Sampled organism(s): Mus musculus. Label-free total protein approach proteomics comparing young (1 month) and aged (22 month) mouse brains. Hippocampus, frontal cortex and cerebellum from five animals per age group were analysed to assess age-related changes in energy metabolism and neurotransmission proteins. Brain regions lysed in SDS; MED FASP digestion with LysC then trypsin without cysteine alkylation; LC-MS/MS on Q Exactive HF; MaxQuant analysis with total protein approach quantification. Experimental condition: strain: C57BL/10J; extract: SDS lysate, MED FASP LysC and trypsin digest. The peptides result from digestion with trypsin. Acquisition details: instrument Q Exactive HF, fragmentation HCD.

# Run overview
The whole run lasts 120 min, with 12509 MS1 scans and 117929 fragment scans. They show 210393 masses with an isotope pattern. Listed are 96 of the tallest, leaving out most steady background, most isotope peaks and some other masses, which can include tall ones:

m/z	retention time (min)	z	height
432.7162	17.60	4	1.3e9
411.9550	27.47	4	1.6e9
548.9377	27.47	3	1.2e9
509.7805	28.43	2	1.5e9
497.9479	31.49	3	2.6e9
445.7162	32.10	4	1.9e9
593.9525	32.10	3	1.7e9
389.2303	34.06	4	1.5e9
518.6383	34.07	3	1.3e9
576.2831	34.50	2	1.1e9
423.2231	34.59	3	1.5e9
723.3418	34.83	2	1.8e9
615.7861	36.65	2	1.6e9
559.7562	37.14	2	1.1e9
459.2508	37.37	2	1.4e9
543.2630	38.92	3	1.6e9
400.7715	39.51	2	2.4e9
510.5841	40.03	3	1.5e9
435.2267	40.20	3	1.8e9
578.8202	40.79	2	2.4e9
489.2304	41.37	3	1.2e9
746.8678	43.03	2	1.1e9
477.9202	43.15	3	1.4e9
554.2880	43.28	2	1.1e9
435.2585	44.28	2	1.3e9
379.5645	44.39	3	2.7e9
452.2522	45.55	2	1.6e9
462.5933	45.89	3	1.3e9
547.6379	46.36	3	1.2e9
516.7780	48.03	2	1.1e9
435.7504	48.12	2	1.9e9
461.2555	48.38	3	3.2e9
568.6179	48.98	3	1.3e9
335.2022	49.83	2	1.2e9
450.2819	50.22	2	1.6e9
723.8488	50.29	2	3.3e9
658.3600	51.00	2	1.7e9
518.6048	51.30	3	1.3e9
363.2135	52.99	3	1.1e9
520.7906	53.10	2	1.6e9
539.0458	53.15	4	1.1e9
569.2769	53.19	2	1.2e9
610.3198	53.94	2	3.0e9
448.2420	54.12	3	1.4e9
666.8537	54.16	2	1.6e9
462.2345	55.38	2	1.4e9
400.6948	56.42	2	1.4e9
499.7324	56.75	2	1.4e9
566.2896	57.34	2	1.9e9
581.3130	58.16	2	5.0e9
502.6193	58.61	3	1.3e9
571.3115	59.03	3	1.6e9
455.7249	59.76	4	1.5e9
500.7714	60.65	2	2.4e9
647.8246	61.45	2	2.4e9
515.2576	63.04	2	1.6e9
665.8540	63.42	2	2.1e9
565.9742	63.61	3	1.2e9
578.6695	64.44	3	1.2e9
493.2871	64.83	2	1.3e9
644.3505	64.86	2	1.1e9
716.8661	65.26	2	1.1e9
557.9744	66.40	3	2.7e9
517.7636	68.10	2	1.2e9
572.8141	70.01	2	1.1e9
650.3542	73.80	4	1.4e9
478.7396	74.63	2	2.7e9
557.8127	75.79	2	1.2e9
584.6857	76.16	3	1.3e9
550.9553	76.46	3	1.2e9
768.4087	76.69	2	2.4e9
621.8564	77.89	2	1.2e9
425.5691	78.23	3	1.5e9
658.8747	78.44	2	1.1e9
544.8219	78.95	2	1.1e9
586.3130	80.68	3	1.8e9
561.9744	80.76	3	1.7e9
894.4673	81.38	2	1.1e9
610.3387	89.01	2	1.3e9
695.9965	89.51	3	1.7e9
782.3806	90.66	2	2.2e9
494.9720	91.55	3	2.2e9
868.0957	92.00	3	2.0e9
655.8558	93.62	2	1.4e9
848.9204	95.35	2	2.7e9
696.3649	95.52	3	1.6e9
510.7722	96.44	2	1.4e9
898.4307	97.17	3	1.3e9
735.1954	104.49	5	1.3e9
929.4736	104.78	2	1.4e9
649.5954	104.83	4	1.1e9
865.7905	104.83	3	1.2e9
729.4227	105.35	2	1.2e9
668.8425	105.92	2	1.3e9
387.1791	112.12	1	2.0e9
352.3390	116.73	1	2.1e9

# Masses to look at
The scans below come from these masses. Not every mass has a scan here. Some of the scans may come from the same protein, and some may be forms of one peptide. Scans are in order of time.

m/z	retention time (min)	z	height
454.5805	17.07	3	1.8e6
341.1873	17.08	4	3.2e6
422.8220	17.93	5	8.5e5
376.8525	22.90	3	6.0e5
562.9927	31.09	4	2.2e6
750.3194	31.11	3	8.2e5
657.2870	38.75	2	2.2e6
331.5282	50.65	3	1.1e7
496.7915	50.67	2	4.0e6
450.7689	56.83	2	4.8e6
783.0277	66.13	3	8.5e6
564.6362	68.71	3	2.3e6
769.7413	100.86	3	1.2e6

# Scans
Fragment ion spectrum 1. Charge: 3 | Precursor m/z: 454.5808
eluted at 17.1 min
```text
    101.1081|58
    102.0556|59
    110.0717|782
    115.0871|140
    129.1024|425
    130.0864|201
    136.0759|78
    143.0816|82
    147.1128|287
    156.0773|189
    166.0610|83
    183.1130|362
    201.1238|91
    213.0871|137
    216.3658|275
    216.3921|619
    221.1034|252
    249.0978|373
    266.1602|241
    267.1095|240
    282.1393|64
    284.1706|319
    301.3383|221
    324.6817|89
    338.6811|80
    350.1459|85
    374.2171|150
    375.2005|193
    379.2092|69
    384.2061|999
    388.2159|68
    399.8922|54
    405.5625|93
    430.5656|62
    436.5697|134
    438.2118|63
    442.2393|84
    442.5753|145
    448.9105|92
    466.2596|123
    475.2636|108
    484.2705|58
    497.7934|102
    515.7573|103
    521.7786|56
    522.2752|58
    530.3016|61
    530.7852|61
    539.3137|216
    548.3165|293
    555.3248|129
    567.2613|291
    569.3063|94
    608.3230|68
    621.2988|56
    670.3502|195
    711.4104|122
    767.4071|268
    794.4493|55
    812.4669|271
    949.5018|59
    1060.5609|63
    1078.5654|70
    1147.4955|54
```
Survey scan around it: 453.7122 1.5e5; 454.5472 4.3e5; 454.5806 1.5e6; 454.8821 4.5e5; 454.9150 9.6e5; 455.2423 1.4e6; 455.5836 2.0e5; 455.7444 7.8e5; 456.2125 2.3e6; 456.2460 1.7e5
Assignments: y1 147.1128, y2 284.1706, y5 569.3063, y9²⁺ 497.7934, y10²⁺ 548.3165, b2 267.1095, b10 1078.5654, b11²⁺ 608.3230, y1-H2O 129.1024, y1-NH3 130.0864, y2-H2O 266.1602, y4-H2O 438.2118, y10-H2O²⁺ 539.3137, b2-H2O 249.0978, b3-H2O 350.1459, b5-H2O²⁺ 282.1393, b6-H2O²⁺ 338.6811, b7-H2O²⁺ 388.2159, b10-H2O 1060.5609, b10-H2O²⁺ 530.7852, a1 102.0556, prec-NH3³⁺ 448.9105, Imm-K 101.1081, Imm-H 110.0717
Peptide matches:
  EHTGRLVIGDHK | 0.90
Source protein: Small acidic protein (Smap, Q9R0P4)
Probable co-eluting peptide: AAPDITGHK (2+, m/z 455.24): b2 143.0816, y4 442.2393, y5 555.3248, y6 670.3502, y7 767.4071

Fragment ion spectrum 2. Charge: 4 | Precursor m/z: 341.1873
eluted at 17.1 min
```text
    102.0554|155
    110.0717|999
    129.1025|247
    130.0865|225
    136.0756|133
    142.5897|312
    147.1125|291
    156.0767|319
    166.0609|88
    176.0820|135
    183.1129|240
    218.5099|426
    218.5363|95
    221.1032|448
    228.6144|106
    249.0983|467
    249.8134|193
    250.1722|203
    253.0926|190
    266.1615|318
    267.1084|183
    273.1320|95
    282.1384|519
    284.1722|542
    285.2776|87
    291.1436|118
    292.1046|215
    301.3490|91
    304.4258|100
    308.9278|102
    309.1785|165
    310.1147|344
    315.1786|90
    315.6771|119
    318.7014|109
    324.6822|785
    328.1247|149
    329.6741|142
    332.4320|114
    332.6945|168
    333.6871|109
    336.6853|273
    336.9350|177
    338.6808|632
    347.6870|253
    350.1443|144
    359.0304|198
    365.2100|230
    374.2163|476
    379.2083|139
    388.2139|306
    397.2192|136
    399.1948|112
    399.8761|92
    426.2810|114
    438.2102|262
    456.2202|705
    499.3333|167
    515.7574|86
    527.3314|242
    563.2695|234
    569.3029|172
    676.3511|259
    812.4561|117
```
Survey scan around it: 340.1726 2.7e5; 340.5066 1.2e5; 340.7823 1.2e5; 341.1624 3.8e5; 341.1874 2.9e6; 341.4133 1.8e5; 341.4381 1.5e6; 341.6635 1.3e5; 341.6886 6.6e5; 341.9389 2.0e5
The same neutral mass as scan 1, at another charge and at about the same time. Recurring here: that scan's b2, y1, y2 and y5.
Assignments: y1 147.1125, y2 284.1722, y2²⁺ 142.5897, y3 399.1948, y4 456.2202, y4²⁺ 228.6144, y5 569.3029, y11⁴⁺ 308.9278, b2 267.1084, b5²⁺ 291.1436, b6²⁺ 347.6870, b7²⁺ 397.2192, y1-H2O 129.1025, y1-NH3 130.0865, y2-H2O 266.1615, y4-H2O 438.2102, b2-H2O 249.0983, b3-H2O 350.1443, b5-H2O 563.2695, b5-H2O²⁺ 282.1384, b6-H2O 676.3511, b6-H2O²⁺ 338.6808, b7-H2O²⁺ 388.2139, a1 102.0554, prec-H2O⁴⁺ 336.6853, prec-NH3⁴⁺ 336.9350, internal DH 253.0926, internal GDH 310.1147, internal TGR 315.1786, internal GRLV 426.2810, Imm-H 110.0717
Peptide matches:
  EHTGRLVIGDHK | 0.99
Source protein: Small acidic protein (Smap, Q9R0P4)

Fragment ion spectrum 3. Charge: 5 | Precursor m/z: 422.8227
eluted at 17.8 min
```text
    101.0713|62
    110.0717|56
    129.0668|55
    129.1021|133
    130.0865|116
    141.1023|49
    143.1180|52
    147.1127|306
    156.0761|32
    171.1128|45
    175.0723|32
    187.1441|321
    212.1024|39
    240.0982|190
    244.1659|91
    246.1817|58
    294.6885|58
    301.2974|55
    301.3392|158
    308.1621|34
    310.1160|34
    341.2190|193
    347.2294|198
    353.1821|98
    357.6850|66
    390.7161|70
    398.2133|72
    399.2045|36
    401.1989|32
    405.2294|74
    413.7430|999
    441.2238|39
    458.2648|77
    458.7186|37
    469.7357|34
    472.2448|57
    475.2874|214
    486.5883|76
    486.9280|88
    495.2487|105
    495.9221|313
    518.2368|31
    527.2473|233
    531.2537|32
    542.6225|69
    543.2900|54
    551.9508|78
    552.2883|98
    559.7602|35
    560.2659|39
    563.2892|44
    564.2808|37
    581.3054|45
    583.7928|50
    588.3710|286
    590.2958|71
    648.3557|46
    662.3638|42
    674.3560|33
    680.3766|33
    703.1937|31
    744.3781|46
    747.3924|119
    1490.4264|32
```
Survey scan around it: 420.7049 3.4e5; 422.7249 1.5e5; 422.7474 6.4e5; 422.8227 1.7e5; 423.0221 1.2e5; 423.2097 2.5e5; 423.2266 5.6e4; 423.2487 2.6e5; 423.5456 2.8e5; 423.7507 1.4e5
Assignments: -
Peptide matches: none found

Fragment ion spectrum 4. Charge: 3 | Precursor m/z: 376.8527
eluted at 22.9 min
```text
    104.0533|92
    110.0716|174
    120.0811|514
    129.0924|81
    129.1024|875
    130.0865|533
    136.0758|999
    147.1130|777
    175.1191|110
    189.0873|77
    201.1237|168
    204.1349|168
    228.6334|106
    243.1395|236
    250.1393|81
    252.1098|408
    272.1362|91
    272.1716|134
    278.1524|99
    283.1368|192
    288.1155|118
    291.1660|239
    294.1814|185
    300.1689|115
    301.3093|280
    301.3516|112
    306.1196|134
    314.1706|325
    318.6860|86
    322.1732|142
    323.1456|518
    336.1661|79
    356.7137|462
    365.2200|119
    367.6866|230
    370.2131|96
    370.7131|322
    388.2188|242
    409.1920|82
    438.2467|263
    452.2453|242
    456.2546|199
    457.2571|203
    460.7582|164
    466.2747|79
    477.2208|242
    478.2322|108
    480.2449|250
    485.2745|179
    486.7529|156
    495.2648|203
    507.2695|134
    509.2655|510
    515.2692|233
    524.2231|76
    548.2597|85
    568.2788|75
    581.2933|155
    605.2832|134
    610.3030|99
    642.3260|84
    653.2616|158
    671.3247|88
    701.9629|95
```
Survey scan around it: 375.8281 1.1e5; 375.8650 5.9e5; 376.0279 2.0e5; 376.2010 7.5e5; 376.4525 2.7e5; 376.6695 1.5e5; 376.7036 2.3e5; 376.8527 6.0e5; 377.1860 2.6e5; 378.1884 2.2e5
Assignments: y1 147.1130, y2 294.1814, y3 365.2200, y4 480.2449, y5 581.2933, b2 252.1098, b3 323.1456, b5 477.2208, b6 548.2597, y1-H2O 129.1024, y1-NH3 130.0865, b3-NH3 306.1196, Imm-H 110.0716, Imm-F 120.0811
Peptide matches:
  NHAPGATDAFK | 0.99
Source protein: DnaJ homolog subfamily B member 14 (Dnajb14, Q149L6)

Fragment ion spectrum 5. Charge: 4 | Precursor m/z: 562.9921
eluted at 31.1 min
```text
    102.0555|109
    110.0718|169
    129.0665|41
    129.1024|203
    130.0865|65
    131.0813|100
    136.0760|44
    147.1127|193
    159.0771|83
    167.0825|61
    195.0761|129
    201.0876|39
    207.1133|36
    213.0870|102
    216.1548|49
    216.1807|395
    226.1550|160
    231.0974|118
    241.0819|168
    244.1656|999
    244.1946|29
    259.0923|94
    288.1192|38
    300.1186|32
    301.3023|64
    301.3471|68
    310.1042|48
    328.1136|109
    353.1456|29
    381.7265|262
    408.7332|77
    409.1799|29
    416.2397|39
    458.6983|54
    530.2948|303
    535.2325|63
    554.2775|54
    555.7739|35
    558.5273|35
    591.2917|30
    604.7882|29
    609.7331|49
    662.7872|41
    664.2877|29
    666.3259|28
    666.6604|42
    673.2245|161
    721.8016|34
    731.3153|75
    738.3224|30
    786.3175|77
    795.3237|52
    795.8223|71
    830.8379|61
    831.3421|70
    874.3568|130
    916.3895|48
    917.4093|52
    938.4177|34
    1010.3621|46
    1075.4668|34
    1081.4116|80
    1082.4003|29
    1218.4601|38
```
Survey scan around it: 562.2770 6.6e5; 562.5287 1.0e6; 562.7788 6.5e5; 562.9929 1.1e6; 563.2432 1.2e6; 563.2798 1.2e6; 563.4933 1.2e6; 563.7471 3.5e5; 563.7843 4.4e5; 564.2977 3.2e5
Assignments: y1 147.1127, y2 244.1656, y8 916.3895, y8²⁺ 458.6983, y12²⁺ 662.7872, y13²⁺ 731.3153, y18³⁺ 664.2877, b2 259.0923, b15²⁺ 830.8379, y1-H2O 129.1024, y1-NH3 130.0865, y2-H2O 226.1550, b2-H2O 241.0819, b3-H2O 328.1136, a1 102.0555, a2 231.0974, internal ESA 288.1192, internal HAAE 409.1799, Imm-H 110.0718, b15²⁺ M+1 831.3421
Peptide matches:
  EESAEELHAAEHPDDTEDPK | 0.90
Source protein: Small acidic protein (Smap, Q9R0P4)

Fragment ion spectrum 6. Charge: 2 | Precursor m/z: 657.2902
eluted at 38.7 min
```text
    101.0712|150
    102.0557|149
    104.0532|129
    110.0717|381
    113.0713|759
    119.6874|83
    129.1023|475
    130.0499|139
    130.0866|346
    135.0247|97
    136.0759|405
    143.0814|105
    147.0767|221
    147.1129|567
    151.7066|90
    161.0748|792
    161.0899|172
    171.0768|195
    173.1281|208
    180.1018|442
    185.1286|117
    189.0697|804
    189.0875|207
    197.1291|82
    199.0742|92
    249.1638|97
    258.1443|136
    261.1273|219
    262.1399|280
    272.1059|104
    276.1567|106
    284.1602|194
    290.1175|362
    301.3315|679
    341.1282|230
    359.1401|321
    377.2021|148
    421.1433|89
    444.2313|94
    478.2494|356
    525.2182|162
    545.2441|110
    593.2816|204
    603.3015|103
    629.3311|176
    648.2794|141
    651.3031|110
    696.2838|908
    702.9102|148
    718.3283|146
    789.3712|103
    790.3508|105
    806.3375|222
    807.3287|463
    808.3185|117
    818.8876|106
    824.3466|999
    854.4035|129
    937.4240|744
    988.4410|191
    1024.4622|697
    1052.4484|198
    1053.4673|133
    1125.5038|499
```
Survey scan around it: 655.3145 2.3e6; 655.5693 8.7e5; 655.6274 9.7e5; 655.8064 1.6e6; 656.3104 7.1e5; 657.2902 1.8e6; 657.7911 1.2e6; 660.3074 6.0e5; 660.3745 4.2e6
Assignments: y1 147.1129, y2 276.1567, y3 377.2021, y4 478.2494, y5 593.2816, y6 696.2838, y7 824.3466, y8 937.4240, y9 1024.4622, y10 1125.5038, b2 189.0697, b3 290.1175, y1-H2O 129.1023, y1-NH3 130.0866, y2-H2O 258.1443, y7-H2O 806.3375, y7-NH3 807.3287, b3-H2O 272.1059, b4-H2O 359.1401, a2 161.0748, prec-H2O²⁺ 648.2794, internal TS-H2O 171.0768, internal TS 189.0875, Imm-Q 101.0712, Imm-E 102.0557, Imm-M 104.0532
Peptide matches:
  GMTSLQCDTTEK | 0.99
Source protein: DCN1-like protein 4 (Dcun1d4, Q8CCA0)

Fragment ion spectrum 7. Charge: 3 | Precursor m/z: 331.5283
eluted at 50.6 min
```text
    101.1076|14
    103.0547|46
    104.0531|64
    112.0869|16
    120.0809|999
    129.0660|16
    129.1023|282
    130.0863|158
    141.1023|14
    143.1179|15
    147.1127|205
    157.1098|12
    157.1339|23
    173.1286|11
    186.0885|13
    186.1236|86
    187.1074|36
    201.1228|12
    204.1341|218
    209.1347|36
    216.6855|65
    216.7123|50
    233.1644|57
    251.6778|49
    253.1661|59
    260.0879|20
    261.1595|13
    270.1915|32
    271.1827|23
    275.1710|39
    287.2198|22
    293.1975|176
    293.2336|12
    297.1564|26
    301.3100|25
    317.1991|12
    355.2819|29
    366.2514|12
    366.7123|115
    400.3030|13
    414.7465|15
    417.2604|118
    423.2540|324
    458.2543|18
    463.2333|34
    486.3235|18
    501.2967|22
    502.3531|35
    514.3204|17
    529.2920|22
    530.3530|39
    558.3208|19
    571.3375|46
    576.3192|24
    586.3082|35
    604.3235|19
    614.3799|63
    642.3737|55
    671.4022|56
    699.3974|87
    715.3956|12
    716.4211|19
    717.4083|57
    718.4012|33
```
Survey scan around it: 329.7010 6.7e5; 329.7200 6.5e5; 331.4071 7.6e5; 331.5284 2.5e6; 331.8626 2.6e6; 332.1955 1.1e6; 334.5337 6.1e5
Assignments: y1 147.1127, y2 204.1341, y3 275.1710, y5 463.2333, y6 576.3192, y7²⁺ 366.7123, y8²⁺ 423.2540, b2 261.1595, b3 417.2604, b3²⁺ 209.1347, b6 718.4012, y1-H2O 129.1023, y1-NH3 130.0863, y2-H2O 186.1236, y2-NH3 187.1074, y7-NH3 715.3956, a2 233.1644, internal GA 129.0660, internal GAG 186.0885, internal LR 270.1915, internal RLMG 458.2543, internal LRLM 514.3204, Imm-K 101.1076, Imm-M 104.0531, Imm-R-NH3 112.0869, Imm-F 120.0809
Peptide matches:
  FLRLMGAGK | 0.99
Source protein: Small acidic protein (Smap, Q9R0P4)

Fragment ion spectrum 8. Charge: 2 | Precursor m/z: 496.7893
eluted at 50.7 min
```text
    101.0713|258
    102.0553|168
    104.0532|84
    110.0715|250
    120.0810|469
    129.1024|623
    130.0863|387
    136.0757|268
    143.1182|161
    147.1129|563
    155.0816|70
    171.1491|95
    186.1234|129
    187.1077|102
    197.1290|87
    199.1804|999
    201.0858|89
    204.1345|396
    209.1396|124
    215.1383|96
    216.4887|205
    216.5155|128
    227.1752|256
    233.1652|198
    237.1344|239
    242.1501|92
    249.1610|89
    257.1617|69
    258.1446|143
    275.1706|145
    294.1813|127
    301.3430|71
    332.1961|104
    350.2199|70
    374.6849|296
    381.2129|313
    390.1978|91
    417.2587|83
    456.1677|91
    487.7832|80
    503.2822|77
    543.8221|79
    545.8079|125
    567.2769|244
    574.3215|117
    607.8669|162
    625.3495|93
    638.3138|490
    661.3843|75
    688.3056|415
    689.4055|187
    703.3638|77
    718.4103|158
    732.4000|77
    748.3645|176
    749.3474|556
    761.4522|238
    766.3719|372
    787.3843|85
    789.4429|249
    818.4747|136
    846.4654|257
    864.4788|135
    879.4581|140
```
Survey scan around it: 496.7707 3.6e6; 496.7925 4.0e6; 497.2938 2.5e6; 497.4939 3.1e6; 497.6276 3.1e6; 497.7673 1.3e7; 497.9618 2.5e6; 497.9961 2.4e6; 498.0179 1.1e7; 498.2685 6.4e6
Same neutral mass as scan 7, in a different charge state and at about the same time. Recurring here: that scan's b3, b6, y1, y2 and y3.
Assignments: y1 147.1129, y2 204.1345, y3 275.1706, y4 332.1961, b3 417.2587, b5 661.3843, b6 718.4103, b7 789.4429, b8 846.4654, y1-H2O 129.1024, y1-NH3 130.0863, y2-H2O 186.1234, y2-NH3 187.1077, y3-NH3 258.1446, b4-NH3²⁺ 257.1617, a2 233.1652, a7 761.4522, a8 818.4747, prec-H2O²⁺ 487.7832, Imm-M 104.0532, Imm-F 120.0810
Peptide matches:
  FLRLMGAGK | 0.99
Source protein: Small acidic protein (Smap, Q9R0P4)

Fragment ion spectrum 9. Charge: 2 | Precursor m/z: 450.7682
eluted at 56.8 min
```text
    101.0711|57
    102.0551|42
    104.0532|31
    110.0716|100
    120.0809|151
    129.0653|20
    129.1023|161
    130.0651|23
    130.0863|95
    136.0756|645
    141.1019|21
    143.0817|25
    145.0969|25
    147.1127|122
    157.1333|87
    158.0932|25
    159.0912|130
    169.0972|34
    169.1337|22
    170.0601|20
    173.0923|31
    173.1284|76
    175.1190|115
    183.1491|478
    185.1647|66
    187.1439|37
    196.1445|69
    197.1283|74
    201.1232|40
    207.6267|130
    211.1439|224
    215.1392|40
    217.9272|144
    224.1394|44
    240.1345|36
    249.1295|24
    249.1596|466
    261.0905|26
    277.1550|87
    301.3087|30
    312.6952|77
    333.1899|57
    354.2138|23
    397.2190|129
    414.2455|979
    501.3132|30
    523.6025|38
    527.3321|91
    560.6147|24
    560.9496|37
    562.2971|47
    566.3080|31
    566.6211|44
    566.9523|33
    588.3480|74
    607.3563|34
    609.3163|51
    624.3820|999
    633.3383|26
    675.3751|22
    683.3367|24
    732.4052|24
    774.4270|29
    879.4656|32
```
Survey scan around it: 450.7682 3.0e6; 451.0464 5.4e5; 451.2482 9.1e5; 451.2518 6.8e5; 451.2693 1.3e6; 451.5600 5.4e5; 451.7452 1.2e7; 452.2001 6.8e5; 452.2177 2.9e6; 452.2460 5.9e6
Assignments: y1 175.1190, y4 414.2455, y4²⁺ 207.6267, y5 527.3321, y6 624.3820, y6²⁺ 312.6952, b2 277.1550, y1-NH3 158.0932, y4-NH3 397.2190, y6-NH3 607.3563, a2 249.1596, internal PA-CO 141.1019, internal AA 143.0817, internal PA 169.0972, internal PL-CO 183.1491, internal PL 211.1439, internal PAA 240.1345, Imm-Y 136.0756
Peptide matches:
  LYPLPAAR | 0.95
Source protein: DnaJ homolog subfamily B member 14 (Dnajb14, Q149L6)

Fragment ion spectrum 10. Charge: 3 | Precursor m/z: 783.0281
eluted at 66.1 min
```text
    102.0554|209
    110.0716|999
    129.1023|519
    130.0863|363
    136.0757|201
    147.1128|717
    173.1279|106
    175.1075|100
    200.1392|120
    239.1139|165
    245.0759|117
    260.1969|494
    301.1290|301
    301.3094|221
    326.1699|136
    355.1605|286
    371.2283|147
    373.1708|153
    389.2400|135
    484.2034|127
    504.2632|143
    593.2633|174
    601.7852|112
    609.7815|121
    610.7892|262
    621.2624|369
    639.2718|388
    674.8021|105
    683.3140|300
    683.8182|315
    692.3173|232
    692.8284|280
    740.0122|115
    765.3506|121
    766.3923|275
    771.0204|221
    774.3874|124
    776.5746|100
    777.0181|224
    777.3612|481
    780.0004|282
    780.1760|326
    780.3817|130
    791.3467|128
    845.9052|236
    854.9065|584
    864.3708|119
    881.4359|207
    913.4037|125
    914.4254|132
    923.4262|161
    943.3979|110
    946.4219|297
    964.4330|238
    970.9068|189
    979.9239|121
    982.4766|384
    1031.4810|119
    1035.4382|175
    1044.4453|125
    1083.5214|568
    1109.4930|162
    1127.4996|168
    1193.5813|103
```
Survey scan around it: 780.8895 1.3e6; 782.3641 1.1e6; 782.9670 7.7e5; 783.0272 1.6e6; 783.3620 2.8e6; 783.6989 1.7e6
Assignments: -
Peptide matches: unassigned

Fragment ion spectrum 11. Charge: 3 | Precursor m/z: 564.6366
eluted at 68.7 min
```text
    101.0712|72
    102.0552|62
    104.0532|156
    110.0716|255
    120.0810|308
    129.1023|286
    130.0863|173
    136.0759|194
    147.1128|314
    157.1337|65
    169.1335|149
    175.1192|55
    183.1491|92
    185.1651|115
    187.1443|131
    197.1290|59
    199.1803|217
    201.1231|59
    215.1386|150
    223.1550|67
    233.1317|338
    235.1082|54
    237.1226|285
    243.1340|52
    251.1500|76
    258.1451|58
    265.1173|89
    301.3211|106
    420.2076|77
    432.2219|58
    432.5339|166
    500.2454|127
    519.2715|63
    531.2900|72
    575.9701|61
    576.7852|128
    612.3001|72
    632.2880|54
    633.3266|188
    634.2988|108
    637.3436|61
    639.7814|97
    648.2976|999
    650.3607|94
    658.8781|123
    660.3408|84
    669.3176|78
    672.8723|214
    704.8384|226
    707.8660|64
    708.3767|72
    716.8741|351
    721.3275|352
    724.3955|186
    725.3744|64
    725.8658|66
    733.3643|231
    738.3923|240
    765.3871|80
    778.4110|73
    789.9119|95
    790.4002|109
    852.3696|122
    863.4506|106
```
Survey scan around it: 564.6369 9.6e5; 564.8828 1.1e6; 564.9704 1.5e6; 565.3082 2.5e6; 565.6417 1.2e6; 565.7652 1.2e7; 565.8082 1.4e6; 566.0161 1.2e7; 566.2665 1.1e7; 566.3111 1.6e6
Assignments: y1 147.1128, y5 650.3607, y6 765.3871, y11²⁺ 733.3643, y12²⁺ 789.9119, y1-H2O 129.1023, y1-NH3 130.0863, y2-H2O 258.1451, a2 199.1803, Imm-E 102.0552, Imm-F 120.0810, Imm-Y 136.0759
Peptide matches:
  LIYRYAFDFAREK | 0.90
Source protein: DCN1-like protein 4 (Dcun1d4, Q8CCA0)

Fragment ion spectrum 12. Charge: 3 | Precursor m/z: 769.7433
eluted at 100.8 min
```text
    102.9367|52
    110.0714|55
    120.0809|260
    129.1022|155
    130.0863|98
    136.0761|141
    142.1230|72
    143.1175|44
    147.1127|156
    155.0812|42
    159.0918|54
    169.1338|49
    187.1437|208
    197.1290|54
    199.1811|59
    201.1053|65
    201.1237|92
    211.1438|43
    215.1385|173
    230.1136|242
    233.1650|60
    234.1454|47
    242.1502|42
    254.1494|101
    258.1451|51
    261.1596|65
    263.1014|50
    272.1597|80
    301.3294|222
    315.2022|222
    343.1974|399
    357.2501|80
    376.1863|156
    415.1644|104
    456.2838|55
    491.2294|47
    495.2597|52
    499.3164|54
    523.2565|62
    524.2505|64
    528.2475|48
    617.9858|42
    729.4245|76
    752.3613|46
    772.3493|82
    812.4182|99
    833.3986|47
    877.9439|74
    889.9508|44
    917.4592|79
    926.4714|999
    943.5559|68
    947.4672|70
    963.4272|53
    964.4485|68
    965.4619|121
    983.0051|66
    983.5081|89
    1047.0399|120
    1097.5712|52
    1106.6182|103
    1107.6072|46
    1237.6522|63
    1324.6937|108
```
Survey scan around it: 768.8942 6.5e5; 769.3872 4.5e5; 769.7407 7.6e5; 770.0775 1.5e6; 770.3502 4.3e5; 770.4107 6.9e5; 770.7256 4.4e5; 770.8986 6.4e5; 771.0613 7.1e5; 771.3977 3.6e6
Assignments: y1 147.1127, y3 357.2501, y6 729.4245, y8 943.5559, y9 1106.6182, y10 1237.6522, y11 1324.6937, y14²⁺ 812.4182, y15²⁺ 877.9439, y16²⁺ 926.4714, y17²⁺ 983.0051, y19²⁺ 1047.0399, y20²⁺ 1097.5712, b2 215.1385, b3 272.1597, b4 343.1974, b5 456.2838, y1-H2O 129.1022, y1-NH3 130.0863, y16-H2O²⁺ 917.4592, b2-H2O 197.1290, b3-H2O 254.1494, a2 187.1437, a4 315.2022, internal LS 201.1237, internal IP 211.1438, internal TGA 230.1136, internal GAI 242.1502, internal PMGE 415.1644, internal PMGEL 528.2475, Imm-Y 136.0761, y17²⁺ M+1 983.5081
Peptide matches:
  ITGAIPMGELSMYTLSREPLK | 0.99
Source protein: Voltage-dependent calcium channel gamma-4 subunit (Cacng4, Q9JJV4)

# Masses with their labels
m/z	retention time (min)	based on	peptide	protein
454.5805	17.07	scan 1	EHTGRLVIGDHK	Smap
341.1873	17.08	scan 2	EHTGRLVIGDHK	Smap
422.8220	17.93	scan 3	unassigned	-
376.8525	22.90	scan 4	NHAPGATDAFK	Dnajb14
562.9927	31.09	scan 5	EESAEELHAAEHPDDTEDPK	Smap
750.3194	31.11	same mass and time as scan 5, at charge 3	EESAEELHAAEHPDDTEDPK	Smap
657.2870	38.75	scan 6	GMTSLQCDTTEK	Dcun1d4
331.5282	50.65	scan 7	FLRLMGAGK	Smap
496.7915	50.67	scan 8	FLRLMGAGK	Smap
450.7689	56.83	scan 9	LYPLPAAR	Dnajb14
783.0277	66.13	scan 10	unassigned	-
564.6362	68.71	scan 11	LIYRYAFDFAREK	Dcun1d4
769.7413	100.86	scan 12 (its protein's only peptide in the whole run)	ITGAIPMGELSMYTLSREPLK	Cacng4 (rests on one peptide)

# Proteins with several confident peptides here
- Scans 1, 2, 5, 7 and 8: 3 peptides of Small acidic protein (Smap, Q9R0P4). These scans cover residues 41-49, 51-62 and 143-162 of its 181 residues.
- Scans 4 and 9: 2 peptides of DnaJ homolog subfamily B member 14 (Dnajb14, Q149L6). These scans cover residues 37-44 and 140-150 of its 379 residues.
- Scans 6 and 11: 2 peptides of DCN1-like protein 4 (Dcun1d4, Q8CCA0). These scans cover residues 164-175 and 195-207 of its 292 residues.